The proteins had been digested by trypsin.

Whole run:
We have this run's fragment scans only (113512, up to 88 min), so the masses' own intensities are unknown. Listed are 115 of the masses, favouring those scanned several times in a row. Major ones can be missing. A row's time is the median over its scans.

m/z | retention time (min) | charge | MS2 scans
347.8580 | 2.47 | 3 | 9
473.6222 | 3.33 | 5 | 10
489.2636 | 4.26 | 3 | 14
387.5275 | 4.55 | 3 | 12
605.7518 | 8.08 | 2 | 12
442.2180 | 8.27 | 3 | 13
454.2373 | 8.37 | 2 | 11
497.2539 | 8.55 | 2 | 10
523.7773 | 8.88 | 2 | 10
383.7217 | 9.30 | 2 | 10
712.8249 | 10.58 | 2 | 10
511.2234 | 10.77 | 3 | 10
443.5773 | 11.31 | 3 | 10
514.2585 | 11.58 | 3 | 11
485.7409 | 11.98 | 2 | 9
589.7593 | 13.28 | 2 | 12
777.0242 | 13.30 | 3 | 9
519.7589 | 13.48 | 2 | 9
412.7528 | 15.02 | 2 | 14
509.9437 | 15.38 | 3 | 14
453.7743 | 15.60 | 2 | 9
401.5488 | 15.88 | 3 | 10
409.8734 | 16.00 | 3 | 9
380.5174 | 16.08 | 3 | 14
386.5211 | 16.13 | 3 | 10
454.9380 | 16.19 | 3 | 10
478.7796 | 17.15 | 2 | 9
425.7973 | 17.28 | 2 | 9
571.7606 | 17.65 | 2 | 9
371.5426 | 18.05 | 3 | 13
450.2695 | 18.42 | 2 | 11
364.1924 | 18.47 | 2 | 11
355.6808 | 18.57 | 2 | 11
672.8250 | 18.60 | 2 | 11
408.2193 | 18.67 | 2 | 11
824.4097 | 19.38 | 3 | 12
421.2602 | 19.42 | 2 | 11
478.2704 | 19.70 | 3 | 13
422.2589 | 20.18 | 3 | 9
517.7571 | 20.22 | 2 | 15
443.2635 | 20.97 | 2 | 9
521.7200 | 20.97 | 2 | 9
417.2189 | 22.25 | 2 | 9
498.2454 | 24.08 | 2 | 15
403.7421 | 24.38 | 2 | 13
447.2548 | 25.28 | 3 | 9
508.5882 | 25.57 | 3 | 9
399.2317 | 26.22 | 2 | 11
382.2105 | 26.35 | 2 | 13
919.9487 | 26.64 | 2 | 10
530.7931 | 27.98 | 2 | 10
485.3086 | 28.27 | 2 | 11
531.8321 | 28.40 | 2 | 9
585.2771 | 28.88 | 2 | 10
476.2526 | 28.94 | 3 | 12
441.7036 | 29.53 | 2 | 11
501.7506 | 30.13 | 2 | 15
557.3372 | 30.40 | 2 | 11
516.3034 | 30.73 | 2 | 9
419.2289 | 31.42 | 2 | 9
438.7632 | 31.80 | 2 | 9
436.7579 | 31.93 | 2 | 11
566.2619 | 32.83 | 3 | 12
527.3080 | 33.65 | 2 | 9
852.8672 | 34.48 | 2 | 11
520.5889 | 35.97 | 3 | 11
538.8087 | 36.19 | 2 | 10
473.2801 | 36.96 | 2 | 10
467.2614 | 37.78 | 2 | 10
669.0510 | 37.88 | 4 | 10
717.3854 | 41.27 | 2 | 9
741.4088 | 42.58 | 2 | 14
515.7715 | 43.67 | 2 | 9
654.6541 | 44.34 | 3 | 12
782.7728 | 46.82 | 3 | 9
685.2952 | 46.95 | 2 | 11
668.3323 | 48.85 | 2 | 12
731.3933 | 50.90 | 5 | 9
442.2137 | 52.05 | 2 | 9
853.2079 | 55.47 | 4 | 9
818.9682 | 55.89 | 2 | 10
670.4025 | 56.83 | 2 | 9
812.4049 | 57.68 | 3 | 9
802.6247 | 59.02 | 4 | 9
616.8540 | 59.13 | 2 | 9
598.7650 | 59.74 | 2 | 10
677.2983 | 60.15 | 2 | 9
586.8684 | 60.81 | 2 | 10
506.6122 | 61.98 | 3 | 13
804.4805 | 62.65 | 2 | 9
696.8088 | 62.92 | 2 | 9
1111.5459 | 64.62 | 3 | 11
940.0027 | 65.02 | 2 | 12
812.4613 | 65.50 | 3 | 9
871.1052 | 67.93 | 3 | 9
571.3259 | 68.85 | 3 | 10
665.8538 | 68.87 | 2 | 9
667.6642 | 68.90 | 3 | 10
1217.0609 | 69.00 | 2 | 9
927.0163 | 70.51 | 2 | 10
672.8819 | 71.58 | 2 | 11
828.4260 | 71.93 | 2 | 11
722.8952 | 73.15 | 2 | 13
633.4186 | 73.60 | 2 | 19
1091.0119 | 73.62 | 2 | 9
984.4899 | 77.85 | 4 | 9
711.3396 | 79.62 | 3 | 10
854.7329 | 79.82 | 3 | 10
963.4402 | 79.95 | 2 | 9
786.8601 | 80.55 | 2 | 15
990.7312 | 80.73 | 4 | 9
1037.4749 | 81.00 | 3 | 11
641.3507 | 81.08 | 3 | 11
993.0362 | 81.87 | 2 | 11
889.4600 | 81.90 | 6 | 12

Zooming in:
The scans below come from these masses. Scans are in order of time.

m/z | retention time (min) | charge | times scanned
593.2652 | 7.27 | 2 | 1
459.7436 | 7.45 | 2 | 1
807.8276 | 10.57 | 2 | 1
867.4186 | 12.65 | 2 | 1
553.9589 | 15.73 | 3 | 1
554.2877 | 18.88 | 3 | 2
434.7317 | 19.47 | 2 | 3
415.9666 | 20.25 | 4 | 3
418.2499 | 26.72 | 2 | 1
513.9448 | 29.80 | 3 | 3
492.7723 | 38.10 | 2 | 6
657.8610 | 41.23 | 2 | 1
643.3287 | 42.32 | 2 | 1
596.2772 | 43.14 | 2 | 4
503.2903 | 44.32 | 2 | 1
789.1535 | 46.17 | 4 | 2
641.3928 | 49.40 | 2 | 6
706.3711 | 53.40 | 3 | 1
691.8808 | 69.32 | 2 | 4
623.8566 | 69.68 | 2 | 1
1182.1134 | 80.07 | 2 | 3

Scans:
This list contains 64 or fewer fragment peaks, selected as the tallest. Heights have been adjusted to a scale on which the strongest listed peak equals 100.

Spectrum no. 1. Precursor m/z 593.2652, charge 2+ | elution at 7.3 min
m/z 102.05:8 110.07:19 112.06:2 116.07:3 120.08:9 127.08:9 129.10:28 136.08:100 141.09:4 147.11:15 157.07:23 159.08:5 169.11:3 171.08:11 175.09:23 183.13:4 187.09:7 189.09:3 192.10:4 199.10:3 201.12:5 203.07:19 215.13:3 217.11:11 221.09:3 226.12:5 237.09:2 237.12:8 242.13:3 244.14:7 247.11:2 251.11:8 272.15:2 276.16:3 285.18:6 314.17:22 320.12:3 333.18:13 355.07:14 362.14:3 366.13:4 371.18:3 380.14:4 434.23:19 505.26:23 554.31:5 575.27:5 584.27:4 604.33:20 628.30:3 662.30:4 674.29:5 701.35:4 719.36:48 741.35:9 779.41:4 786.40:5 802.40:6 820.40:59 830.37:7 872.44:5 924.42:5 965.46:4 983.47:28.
Annotation:
y2 276.16
y3 333.18
y4 434.23
y5 505.26
y6 604.33
y7 719.36
y8 820.40
y9 983.47
b3 366.13
y7-18 701.35
y9-18 965.46
int(DYT-18) 362.14
int(DYT) 380.14
E immonium 102.05
Y immonium 136.08
Ranked matches:
1) SDYTDVATGEK (prob. 99%)

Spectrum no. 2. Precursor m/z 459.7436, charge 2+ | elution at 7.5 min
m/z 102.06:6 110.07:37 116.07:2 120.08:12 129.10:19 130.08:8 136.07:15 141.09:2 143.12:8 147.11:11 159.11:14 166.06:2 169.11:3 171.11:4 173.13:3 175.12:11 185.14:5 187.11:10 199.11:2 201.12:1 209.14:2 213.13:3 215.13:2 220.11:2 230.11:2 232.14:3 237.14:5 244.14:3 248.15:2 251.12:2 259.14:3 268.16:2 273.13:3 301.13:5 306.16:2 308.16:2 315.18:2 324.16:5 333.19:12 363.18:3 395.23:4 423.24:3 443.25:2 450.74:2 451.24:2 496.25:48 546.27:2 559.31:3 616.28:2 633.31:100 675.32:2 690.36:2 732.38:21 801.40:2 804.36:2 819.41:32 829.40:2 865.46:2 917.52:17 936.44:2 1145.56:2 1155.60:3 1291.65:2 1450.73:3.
Annotation:
y1 175.12
y2 232.14
y3 333.19
y4 496.25
y5 633.31
y6 732.38
y7 819.41
b2 187.11
b4 423.24
y3-18 315.18
y5-17 616.28
y5-18(2+) 308.16
y7-18 801.40
b3-18 268.16
precursor-18(2+) 450.74
int(VH) 237.14
int(HY-28) 273.13
int(HY) 301.13
int(SVH-18) 306.16
int(SVH) 324.16
H immonium 110.07
Y immonium 136.07
precursor-18(2+) iso1 451.24
Ranked matches:
1) VSVHYTGR (prob. 99%)

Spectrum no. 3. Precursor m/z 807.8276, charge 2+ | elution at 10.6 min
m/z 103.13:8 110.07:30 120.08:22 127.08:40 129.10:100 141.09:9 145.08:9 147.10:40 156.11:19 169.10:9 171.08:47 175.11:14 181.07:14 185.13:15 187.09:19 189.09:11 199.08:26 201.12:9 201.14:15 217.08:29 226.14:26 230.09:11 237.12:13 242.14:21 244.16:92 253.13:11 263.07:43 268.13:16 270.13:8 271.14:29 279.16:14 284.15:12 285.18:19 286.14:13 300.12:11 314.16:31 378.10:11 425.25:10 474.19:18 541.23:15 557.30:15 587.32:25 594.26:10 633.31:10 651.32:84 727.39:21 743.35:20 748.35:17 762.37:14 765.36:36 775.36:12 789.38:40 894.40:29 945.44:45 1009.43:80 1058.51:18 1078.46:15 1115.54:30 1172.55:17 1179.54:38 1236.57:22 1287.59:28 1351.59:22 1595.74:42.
Annotation: no assignments
Ranked matches: unidentified

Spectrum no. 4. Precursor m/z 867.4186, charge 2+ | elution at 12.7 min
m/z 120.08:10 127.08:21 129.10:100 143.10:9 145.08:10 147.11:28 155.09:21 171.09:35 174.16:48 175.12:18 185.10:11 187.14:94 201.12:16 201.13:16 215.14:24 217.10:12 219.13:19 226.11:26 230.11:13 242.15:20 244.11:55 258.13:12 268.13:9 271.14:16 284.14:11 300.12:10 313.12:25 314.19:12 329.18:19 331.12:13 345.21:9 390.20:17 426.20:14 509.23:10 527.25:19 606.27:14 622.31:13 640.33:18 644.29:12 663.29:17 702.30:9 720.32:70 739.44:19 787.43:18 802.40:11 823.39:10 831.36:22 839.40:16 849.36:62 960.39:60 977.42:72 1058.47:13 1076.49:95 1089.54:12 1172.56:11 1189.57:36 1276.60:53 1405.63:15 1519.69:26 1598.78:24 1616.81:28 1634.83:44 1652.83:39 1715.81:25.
Annotation:
y1 147.11
y3 390.20
y5 606.27
y6 663.29
y7 720.32
y8 849.36
y9 977.42
y10 1076.49
y11 1189.57
y12 1276.60
y13 1405.63
y14 1519.69
b2 215.14
b3 329.18
y7-18 702.30
y8-18 831.36
y9-17 960.39
y10-18 1058.47
y11-17 1172.56
b5-18 527.25
b6-18 640.33
int(NES) 331.12
Ranked matches:
1) TINESLVQEGGSENEK (prob. 90%)

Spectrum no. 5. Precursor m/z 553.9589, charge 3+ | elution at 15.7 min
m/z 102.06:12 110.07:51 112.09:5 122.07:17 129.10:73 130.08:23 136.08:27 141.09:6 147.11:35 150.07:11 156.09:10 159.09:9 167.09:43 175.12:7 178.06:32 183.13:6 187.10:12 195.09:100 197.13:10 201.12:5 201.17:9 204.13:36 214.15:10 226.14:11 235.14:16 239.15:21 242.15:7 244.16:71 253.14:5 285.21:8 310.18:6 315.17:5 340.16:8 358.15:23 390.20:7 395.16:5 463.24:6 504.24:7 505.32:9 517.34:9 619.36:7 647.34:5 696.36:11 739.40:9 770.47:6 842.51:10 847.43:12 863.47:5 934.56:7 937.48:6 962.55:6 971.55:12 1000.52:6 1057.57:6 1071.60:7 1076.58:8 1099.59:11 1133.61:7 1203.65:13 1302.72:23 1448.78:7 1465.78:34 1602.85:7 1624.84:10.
Annotation:
y1 147.11
y2 204.13
y3(2+) 167.09
y4 390.20
y5 504.24
y8 847.43
y11 1203.65
y12 1302.72
y13 1465.78
y14 1602.85
b2 195.09
b3 358.15
b9 1057.57
y3-18 315.17
y10-17 1099.59
int(SL) 201.12
E immonium 102.06
H immonium 110.07
Y immonium 136.08
Ranked matches:
1) GHYVSLRPFVNGEGK (prob. 99%)

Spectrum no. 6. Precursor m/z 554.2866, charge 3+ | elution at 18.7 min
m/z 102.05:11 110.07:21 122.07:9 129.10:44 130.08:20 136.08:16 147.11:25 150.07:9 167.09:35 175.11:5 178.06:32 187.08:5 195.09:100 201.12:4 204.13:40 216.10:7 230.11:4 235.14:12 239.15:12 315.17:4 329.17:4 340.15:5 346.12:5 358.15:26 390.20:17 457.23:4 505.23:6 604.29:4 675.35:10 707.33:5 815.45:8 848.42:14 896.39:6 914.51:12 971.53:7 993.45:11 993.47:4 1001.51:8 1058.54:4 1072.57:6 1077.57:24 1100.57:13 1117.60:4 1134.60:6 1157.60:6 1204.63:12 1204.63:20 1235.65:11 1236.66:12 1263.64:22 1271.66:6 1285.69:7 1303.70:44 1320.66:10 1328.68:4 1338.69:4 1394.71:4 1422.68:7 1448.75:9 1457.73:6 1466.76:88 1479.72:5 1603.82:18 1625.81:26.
Compared with scan 5, the neutral mass is about 0.98 Da heavier. The peaks in common include that scan's b2, b3, y2, y3(2+) and y4. Moved by the same mass: scan 5's y5 to 505.23, y8 to 848.42, y11 to 1204.63, y12 to 1303.70, y13 to 1466.76.
Annotation:
y2 204.13
y3(2+) 167.09
y4 390.20
y5 505.23
y6 604.29
y8 848.42
y10 1117.60
y11 1204.63
y12 1303.70
y13 1466.76
y14 1603.82
b2 195.09
b3 358.15
b6(2+) 329.17
b11 1271.66
b12 1328.68
b13 1457.73
y3-18 315.17
y10-17 1100.57
y12-18 1285.69
y13-18 1448.75
int(SL) 201.12
E immonium 102.05
H immonium 110.07
Y immonium 136.08
Ranked matches:
1) GHYVSLRPFVN[+0.9840]GEGK (prob. 99%)

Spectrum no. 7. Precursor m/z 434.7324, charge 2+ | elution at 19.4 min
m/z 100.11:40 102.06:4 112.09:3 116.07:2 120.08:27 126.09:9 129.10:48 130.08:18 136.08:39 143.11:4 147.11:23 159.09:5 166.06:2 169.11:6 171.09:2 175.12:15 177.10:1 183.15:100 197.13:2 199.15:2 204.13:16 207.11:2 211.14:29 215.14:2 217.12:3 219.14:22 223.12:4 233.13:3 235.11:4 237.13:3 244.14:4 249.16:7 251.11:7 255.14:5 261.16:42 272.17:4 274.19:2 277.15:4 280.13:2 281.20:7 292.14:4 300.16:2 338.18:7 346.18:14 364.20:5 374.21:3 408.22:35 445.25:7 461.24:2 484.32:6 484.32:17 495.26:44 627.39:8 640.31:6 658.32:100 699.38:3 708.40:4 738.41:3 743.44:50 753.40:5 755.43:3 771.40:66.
Annotation:
y2 204.13
y3 261.16
y4 408.22
y5 495.26
y6 658.32
y7 771.40
b2 211.14
b3 374.21
b4 461.24
y1-18 129.10
y6-18 640.31
y7-18 753.40
a2 183.15
int(LY) 277.15
F immonium 120.08
Y immonium 136.08
Ranked matches:
1) PLYSFGGK (prob. 99%)

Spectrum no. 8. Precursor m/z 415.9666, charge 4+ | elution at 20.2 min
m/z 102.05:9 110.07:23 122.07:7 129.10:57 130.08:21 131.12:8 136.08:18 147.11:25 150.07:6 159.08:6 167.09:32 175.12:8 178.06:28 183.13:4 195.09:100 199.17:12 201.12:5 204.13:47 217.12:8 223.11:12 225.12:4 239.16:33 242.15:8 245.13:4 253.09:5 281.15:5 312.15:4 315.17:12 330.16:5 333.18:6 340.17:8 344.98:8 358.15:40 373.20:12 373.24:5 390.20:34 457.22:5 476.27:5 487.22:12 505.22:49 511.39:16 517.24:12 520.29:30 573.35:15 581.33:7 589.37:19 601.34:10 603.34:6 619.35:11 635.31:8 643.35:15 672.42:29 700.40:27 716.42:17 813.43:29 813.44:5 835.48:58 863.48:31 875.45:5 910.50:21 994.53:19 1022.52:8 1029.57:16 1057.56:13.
The same neutral mass as scan 6, in a different charge state, but 2 min later. Recurring here: scan 6's b2, b3, y2, y3(2+), y4 and y5.
Annotation:
y1 147.11
y2 204.13
y3 333.18
y3(2+) 167.09
y4 390.20
y5 505.22
y10(3+) 373.20
b2 195.09
b3 358.15
b4 457.22
b7 813.44
b8 910.50
b9 1057.56
y1-18 129.10
y1-17 130.08
y3-18 315.17
y5-18 487.22
y12-18(2+) 643.35
b9-18(2+) 520.29
a9 1029.57
int(SL) 201.12
int(PF) 245.13
E immonium 102.05
H immonium 110.07
Y immonium 136.08
Ranked matches:
1) GHYVSLRPFVN[+0.9840]GEGK (prob. 90%)

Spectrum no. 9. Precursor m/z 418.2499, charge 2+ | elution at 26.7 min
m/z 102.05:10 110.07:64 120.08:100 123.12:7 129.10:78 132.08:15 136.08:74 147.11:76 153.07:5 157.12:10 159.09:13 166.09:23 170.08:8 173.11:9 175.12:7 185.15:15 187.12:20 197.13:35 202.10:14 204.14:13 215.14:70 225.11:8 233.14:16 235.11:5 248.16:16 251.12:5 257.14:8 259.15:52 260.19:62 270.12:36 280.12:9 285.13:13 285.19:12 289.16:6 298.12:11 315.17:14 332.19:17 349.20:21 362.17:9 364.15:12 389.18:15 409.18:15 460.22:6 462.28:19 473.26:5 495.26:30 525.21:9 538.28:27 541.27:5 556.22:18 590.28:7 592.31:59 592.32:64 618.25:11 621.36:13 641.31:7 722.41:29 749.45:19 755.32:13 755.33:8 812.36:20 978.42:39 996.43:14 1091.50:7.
Annotation:
y1 147.11
y5 621.36
y6 722.41
b2 215.14
b2-18 197.13
int(DFV) 362.17
int(TDF) 364.15
F immonium 120.08
Ranked matches:
1) LTDFVIK (prob. 60%)

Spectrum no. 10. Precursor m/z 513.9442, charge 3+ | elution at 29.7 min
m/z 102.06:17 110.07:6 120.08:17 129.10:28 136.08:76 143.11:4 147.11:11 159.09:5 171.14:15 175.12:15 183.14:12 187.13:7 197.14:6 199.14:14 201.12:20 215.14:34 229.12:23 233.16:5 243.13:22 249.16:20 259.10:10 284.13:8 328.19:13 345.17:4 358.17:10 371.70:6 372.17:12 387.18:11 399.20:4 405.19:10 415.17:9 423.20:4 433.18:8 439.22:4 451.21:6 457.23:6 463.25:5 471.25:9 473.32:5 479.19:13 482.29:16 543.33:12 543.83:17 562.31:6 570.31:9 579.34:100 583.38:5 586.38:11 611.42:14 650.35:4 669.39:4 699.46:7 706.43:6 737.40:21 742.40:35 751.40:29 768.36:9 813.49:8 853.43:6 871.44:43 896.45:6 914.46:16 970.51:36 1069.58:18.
Annotation:
y1 175.12
y4 482.29
y5 579.34
y6 742.40
y6(2+) 371.70
y7 871.44
y8 970.51
y9 1069.58
b2 243.13
b3 372.17
b4 471.25
b5 570.31
b6 669.39
y5-17 562.31
y7-18 853.43
a2 215.14
int(VV) 199.14
int(EV-28) 201.12
int(EV) 229.12
int(EVV) 328.19
int(EEVV) 457.23
E immonium 102.06
H immonium 110.07
Y immonium 136.08
Ranked matches:
1) LEEVVVEYPIGHR (prob. 99%)

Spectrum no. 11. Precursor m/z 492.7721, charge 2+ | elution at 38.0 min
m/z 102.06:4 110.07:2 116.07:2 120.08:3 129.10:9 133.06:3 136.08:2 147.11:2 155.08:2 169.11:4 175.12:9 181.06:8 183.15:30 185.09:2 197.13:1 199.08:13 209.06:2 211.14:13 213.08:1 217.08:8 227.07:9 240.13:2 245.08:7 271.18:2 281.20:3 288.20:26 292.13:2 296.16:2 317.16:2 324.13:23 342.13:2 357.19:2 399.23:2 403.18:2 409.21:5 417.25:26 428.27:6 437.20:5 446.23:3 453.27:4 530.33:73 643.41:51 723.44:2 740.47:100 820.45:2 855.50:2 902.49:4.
Annotation:
y1 175.12
y2 288.20
y3 417.25
y4 530.33
y5 643.41
y6 740.47
y7 855.50
b2 245.08
b3 342.13
y2-17 271.18
y3-18 399.23
y6-17 723.44
b2-18 227.07
b4-18 437.20
a1 102.06
a2 217.08
int(PL-28) 183.15
int(PL) 211.14
int(PLLE) 453.27
Ranked matches:
1) EDPLLEIR (prob. 99%)

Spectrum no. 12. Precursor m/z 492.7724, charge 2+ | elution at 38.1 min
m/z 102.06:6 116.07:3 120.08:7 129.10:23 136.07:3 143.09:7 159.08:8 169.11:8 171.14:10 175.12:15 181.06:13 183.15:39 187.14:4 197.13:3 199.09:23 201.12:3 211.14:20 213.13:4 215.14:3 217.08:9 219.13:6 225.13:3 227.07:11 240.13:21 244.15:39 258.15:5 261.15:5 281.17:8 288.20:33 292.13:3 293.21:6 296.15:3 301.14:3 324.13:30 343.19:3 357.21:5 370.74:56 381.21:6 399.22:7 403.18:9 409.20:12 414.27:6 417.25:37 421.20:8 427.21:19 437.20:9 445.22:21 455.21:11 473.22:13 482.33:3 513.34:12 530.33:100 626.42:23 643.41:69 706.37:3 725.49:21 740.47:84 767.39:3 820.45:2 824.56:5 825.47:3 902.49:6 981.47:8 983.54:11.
Same precursor as scan 11 and at about the same time. Shared peaks include that scan's y1, y2, y3, y4, y5 and y6.
Annotation:
y1 175.12
y2 288.20
y3 417.25
y4 530.33
y5 643.41
y6 740.47
y6(2+) 370.74
b4-18 437.20
a1 102.06
a2 217.08
int(PL-28) 183.15
int(PL) 211.14
Ranked matches:
1) EDPLLEIR (prob. 99%)

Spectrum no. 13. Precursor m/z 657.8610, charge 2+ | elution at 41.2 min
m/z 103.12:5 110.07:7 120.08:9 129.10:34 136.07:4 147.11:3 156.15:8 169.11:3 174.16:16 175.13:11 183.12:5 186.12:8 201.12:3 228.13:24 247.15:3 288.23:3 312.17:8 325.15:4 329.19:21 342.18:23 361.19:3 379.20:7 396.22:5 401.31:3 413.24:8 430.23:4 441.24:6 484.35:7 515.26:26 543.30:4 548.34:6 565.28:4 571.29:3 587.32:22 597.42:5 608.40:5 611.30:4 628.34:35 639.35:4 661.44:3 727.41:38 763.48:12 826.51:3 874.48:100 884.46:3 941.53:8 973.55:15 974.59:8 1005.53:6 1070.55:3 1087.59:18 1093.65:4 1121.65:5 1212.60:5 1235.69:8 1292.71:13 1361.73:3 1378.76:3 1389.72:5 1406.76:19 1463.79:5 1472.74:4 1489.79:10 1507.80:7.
Annotation:
y3 329.19
y5 515.26
y6 628.34
y7 727.41
y8 874.48
y9 973.55
y10 1087.59
b2 228.13
b3 342.18
y3-17 312.17
b3-17 325.15
b5-17 571.29
int(VF) 247.15
int(NVF) 361.19
F immonium 120.08
Ranked matches:
1) LNNVFVIGEPGR (prob. 99%)

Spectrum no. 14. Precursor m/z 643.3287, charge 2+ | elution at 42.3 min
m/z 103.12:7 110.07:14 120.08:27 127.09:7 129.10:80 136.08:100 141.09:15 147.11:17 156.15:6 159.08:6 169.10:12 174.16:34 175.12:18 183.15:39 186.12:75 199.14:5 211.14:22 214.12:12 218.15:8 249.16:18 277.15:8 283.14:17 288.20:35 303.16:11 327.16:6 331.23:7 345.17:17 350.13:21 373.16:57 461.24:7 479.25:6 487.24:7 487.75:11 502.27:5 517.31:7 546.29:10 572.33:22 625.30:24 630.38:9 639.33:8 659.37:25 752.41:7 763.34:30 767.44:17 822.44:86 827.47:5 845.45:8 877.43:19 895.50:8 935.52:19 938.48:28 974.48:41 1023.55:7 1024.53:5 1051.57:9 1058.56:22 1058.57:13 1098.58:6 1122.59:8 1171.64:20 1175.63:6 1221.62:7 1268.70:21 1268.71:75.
Annotation:
y2 288.20
y4 546.29
y5 659.37
y6 822.44
y7 935.52
y8 1098.58
b3 350.13
Y immonium 136.08
Ranked matches:
1) ADYIYIEEIR isolated at M+1 (prob. 99%)

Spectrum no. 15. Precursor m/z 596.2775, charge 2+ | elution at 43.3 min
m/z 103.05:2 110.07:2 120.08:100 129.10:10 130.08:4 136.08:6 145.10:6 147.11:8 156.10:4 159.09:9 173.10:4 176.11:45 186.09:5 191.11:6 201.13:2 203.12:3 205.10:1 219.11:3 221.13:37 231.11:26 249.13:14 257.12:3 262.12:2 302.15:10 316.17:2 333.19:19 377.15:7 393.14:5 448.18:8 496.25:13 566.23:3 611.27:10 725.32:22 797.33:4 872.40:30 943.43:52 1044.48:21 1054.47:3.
Annotation:
y1 147.11
y2 333.19
y3 496.25
y4 611.27
y5 725.32
y6 872.40
y7 943.43
y8 1044.48
b2 249.13
y1-18 129.10
y2-17 316.17
b2-18 231.11
b3-18 302.15
a2 221.13
int(AF) 219.11
int(FN) 262.12
int(FND) 377.15
int(NDY) 393.14
int(AFND) 448.18
F immonium 120.08
Y immonium 136.08
W immonium 159.09
Ranked matches:
1) FTAFNDYWK (prob. 99%)

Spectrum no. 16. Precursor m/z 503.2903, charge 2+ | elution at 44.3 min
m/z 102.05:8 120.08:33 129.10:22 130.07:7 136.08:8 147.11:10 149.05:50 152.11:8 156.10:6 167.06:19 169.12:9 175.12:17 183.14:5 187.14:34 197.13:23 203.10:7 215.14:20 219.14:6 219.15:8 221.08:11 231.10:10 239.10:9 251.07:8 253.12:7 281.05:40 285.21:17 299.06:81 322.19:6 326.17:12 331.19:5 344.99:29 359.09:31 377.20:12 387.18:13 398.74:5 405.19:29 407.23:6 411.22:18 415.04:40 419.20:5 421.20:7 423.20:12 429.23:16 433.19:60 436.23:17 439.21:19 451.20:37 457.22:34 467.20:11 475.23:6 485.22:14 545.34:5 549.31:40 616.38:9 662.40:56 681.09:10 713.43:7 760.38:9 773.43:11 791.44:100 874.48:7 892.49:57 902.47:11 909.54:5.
Annotation:
y1 175.12
y2 322.19
y3 436.23
y4 549.31
y5 662.40
y6 791.44
y7 892.49
b2 215.14
y3-17 419.20
y6-18 773.43
y7-18 874.48
b2-18 197.13
b3-18 326.17
a2 187.14
E immonium 102.05
F immonium 120.08
Ranked matches:
1) LTEILNFR (prob. 50%)
2) LTELLNFR (prob. 50%)

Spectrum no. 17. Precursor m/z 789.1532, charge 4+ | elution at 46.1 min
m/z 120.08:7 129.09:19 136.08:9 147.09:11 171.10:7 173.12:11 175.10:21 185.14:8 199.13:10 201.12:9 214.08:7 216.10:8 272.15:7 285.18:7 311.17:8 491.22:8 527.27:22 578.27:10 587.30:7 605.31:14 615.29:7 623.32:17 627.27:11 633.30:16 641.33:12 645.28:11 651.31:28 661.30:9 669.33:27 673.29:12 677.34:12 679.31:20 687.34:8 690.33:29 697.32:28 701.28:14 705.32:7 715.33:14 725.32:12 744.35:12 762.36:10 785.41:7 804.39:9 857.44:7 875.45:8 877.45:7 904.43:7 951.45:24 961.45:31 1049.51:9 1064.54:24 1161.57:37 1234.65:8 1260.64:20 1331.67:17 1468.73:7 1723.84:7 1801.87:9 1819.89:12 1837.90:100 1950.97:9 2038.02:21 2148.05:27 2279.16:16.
Annotation:
y5 527.27
y6 690.33
y8 904.43
y9 961.45
y11 1161.57
y12 1260.64
y13 1331.67
y14 1468.73
y18 1837.90
y19 1950.97
y20 2038.02
y22 2279.16
b9 762.36
b10 875.45
y18-18 1819.89
y21-18 2148.05
b3-18 214.08
b8-18 645.28
b9-18 744.35
b10-18 857.44
int(SL) 201.12
int(QS) 216.10
int(PQGSHA) 578.27
Y immonium 136.08
Ranked matches:
1) SSGSATTAVILQSLPQGSHAVSIGDVYGGTHR (prob. 90%)

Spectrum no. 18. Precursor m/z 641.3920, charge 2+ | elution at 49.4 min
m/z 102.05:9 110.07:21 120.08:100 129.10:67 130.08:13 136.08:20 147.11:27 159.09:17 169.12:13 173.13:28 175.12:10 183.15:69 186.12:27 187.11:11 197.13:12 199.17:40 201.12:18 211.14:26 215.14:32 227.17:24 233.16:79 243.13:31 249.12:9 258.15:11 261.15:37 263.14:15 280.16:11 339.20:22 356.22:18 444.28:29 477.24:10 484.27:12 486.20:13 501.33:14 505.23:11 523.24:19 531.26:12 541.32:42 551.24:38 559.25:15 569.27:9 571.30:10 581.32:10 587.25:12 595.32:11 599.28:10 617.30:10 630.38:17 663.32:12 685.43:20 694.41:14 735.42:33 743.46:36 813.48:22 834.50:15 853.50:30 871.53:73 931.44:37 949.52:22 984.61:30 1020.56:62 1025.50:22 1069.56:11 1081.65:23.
Annotation:
y1 147.11
y5 630.38
y6 743.46
y7 871.53
y8 984.61
y9 1081.65
y2-17 258.15
a2 173.13
E immonium 102.05
Ranked matches:
1) LSPIQLELLQK (prob. 99%)
Apparently also in the isolation window: EILIQGALPSIK, 2+, precursor 641.39. Ions: b2 243.13, b3 356.22, y4 444.28, y7 685.43, y8 813.48

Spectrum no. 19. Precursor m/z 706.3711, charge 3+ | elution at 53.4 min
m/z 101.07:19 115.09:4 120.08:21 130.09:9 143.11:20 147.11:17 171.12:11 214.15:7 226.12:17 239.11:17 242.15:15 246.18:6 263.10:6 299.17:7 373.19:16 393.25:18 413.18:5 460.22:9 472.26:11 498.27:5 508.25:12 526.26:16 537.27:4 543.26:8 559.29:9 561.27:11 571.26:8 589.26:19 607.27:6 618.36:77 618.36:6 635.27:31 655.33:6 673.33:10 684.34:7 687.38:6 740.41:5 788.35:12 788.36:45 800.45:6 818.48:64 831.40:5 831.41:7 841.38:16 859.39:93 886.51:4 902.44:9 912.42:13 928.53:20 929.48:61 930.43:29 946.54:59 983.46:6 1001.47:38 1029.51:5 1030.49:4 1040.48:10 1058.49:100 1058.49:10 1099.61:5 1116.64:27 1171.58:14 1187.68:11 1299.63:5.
Annotation:
y2 246.18
y3 393.25
y5 618.36
y7 818.48
y8 946.54
y10 1116.64
y11 1187.68
b2 239.11
b4 413.18
b5 526.26
b6 673.33
b7 788.36
b8 859.39
b9 930.43
b10 1001.47
b11 1058.49
b12 1171.58
b13 1299.63
y1-17 130.09
y6-18 687.38
y8-18 928.53
y10-17 1099.61
b5-18 508.25
b8-18 841.38
b9-18 912.42
b10-18 983.46
b11-18 1040.48
a5 498.27
a8 831.40
a9 902.44
a11 1030.49
int(PQ) 226.12
int(IQ) 242.15
int(FD) 263.10
int(GIQ) 299.17
int(PQF) 373.19
int(SPQF) 460.22
int(PQFV) 472.26
Q immonium 101.07
F immonium 120.08
Ranked matches:
1) THSSIFDAAAGIQLSPQFVK (prob. 99%)

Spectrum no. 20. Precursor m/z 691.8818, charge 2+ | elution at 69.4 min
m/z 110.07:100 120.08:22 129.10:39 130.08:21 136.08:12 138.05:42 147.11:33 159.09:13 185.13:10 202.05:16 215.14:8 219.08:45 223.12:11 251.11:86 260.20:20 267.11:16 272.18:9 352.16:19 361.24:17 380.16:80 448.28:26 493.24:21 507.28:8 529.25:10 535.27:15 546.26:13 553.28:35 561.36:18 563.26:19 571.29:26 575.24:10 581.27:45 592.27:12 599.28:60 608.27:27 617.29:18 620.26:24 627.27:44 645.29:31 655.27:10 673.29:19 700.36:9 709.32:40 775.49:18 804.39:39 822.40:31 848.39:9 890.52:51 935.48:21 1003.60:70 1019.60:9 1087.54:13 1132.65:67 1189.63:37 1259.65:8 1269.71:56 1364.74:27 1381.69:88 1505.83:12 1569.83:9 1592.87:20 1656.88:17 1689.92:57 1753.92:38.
Annotation:
y1 147.11
y2 260.20
y3 361.24
y4 448.28
y5 561.36
y7 775.49
y8 890.52
y9 1003.60
y10 1132.65
y11 1269.71
b2 251.11
b3 380.16
b4 493.24
b5 608.27
b6 709.32
b7 822.40
b8 935.48
b7-18 804.39
b10-18(2+) 553.28
a2 223.12
a3 352.16
int(TI) 215.14
int(HE) 267.11
H immonium 110.07
Ranked matches:
1) [+42.0106]-AHEIDTILSTLK (prob. 99%)

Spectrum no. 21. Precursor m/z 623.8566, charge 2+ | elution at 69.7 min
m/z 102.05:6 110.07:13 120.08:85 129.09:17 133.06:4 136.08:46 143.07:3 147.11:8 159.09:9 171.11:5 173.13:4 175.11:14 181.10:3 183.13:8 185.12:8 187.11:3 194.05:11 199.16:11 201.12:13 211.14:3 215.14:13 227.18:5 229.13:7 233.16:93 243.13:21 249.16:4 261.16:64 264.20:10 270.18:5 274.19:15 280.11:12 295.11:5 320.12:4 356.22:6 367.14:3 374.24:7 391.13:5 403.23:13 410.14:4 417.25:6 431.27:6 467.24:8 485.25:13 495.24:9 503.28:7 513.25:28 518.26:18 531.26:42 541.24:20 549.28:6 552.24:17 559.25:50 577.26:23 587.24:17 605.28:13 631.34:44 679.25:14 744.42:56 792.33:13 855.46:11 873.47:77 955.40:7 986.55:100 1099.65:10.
Annotation:
y2 274.19
y3 403.23
y4 518.26
y5 631.34
y6 744.42
y7 873.47
y8 986.55
b2 261.16
b3 374.24
y7-18 855.46
a2 233.16
int(LE-28) 215.14
int(LL) 227.18
int(LE) 243.13
int(LLE) 356.22
F immonium 120.08
Ranked matches:
1) FLLEIIDEVR (prob. 99%)

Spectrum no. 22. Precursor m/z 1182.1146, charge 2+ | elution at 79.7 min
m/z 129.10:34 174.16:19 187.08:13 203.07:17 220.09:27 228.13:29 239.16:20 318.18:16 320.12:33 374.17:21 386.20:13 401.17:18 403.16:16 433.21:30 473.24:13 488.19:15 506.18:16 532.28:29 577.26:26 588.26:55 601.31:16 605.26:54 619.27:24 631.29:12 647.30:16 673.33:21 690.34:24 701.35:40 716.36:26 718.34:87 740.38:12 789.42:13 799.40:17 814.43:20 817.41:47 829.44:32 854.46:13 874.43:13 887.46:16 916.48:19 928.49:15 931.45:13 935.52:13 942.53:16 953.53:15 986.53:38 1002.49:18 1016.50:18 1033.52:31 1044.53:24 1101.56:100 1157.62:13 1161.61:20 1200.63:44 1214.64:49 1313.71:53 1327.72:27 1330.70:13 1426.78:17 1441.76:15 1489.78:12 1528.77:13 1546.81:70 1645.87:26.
Annotation:
y2 220.09
y9 1033.52
y10 1161.61
y14 1489.78
y15 1546.81
y16 1645.87
y18(2+) 953.53
b4 401.17
b6 605.26
b7 718.34
b8 817.41
b9 874.43
b10 931.45
b11 1002.49
b14 1330.70
y2-17 203.07
y7-18 789.42
y9-17 1016.50
y16-18(2+) 814.43
b8-18 799.40
a6 577.26
a7 690.34
int(GFL) 318.18
int(DGF) 320.12
int(PEF) 374.17
int(DGFL) 433.21
int(PEFV) 473.24
int(PEFVD) 588.26
int(PEFVDI) 701.35
Ranked matches:
1) ADVDGFLVGGASLKPEFVDIINS (prob. 99%)

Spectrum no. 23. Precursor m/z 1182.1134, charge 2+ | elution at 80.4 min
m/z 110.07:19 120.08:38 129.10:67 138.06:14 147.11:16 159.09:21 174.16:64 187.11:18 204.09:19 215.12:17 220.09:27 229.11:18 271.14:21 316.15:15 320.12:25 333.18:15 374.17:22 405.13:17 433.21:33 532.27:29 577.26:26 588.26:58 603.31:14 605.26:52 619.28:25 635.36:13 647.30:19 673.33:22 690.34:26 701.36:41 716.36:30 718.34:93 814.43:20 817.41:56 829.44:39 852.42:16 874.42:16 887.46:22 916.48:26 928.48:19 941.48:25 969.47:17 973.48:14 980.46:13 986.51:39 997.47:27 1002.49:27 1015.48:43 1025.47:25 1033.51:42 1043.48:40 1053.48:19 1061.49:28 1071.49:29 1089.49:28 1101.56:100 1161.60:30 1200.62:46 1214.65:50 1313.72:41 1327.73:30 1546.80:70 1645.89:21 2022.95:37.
Same precursor as scan 22. The peaks in common include that scan's b8, b9, b11, y2, y9, y10, y15 and y16.
Annotation:
y2 220.09
y3 333.18
y9 1033.51
y10 1161.60
y15 1546.80
y16 1645.89
b6 605.26
b7 718.34
b8 817.41
b9 874.42
b11 1002.49
y3-17 316.15
y16-18(2+) 814.43
b12-18 1071.49
a6 577.26
a7 690.34
int(DGF) 320.12
int(PEF) 374.17
int(DGFL) 433.21
int(PEFVD) 588.26
F immonium 120.08
Ranked matches:
1) ADVDGFLVGGASLKPEFVDIINS (prob. 90%)

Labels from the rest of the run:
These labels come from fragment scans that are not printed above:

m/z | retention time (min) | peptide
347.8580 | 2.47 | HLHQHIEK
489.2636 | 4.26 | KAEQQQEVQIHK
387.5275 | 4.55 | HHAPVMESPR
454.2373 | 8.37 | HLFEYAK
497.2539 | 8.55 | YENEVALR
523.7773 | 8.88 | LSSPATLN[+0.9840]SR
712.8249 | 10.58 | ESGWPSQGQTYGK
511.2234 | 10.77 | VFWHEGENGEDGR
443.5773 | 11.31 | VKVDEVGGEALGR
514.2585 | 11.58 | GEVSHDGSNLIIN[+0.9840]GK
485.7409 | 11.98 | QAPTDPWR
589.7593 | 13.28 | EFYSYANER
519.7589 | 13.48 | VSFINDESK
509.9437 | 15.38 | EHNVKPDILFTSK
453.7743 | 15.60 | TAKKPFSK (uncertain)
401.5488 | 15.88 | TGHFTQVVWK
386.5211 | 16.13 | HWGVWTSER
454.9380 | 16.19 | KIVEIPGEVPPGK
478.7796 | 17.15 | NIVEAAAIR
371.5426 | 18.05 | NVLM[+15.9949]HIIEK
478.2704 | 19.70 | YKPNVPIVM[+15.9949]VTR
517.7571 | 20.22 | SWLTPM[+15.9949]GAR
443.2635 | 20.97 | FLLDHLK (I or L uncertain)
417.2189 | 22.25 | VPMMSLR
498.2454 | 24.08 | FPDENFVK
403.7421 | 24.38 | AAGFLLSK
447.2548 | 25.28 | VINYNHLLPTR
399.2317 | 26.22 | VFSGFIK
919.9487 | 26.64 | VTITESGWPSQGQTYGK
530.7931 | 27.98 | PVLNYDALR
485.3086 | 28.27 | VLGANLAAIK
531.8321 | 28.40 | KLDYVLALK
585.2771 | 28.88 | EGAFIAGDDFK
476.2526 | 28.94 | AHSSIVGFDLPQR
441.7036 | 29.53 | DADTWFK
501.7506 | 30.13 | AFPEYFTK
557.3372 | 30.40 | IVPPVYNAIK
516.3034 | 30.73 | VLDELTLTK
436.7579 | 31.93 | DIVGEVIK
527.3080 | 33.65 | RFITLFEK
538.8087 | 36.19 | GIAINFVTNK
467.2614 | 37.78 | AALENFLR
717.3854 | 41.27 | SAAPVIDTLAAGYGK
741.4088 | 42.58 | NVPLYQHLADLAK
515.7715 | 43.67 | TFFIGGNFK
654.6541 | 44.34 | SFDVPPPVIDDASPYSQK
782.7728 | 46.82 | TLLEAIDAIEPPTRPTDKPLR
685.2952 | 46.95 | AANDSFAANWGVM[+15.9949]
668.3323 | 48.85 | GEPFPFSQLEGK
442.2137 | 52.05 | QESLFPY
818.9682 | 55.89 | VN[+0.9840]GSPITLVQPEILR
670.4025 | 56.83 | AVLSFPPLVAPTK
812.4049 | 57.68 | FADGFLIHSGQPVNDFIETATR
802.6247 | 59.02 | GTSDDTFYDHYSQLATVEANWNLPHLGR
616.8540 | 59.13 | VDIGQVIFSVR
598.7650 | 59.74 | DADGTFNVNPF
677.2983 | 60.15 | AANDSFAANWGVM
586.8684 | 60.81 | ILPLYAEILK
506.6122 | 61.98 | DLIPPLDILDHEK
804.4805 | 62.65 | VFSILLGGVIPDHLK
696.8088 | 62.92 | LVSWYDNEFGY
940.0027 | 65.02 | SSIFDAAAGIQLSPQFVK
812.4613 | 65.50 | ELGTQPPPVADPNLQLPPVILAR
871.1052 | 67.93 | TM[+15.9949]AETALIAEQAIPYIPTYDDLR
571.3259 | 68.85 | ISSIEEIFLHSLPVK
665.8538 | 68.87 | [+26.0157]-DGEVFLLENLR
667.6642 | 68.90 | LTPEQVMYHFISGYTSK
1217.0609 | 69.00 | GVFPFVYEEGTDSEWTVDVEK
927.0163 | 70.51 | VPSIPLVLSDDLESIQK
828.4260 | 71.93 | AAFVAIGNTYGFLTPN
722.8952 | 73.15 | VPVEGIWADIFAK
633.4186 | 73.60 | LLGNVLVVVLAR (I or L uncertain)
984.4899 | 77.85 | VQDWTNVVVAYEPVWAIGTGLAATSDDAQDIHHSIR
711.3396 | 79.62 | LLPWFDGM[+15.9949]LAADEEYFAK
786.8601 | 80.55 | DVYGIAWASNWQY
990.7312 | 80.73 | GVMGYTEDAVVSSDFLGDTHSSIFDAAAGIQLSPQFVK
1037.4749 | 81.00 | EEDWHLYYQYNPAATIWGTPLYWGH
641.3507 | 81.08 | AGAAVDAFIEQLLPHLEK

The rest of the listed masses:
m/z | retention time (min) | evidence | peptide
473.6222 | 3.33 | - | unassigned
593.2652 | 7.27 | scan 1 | SDYTDVATGEK
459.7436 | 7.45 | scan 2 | VSVHYTGR
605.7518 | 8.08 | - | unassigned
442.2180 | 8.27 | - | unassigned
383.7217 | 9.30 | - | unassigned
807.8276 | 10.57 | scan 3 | unassigned
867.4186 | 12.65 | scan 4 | TINESLVQEGGSENEK
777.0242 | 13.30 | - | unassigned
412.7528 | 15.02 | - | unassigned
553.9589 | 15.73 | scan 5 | GHYVSLRPFVNGEGK
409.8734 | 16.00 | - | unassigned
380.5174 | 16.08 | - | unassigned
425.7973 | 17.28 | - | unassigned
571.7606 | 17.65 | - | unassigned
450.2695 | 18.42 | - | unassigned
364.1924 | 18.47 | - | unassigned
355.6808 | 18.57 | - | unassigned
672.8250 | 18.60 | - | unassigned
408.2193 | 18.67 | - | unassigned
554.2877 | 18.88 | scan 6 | GHYVSLRPFVN[+0.9840]GEGK
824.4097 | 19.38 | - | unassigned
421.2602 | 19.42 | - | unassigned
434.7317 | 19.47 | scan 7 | PLYSFGGK
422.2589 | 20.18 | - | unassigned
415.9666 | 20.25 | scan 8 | GHYVSLRPFVN[+0.9840]GEGK
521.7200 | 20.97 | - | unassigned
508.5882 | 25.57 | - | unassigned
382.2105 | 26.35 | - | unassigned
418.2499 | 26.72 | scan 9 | LTDFVIK (uncertain)
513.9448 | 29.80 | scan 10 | LEEVVVEYPIGHR
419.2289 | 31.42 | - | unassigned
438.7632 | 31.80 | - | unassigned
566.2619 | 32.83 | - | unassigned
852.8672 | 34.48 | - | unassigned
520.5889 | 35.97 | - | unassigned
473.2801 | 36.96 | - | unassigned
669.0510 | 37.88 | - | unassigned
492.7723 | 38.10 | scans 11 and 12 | EDPLLEIR
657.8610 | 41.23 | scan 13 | LNNVFVIGEPGR
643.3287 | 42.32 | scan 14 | ADYIYIEEIR isolated at M+1
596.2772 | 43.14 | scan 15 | FTAFNDYWK
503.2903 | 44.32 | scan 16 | LTEILNFR (I or L uncertain)
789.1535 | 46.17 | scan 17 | SSGSATTAVILQSLPQGSHAVSIGDVYGGTHR
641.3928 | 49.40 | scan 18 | LSPIQLELLQK
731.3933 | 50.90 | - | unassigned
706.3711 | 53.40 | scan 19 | THSSIFDAAAGIQLSPQFVK
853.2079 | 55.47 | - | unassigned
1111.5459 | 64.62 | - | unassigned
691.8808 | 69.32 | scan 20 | [+42.0106]-AHEIDTILSTLK
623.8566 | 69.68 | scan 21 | FLLEIIDEVR
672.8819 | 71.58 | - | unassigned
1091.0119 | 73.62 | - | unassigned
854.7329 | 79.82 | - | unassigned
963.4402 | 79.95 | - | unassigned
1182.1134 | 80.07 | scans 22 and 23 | ADVDGFLVGGASLKPEFVDIINS
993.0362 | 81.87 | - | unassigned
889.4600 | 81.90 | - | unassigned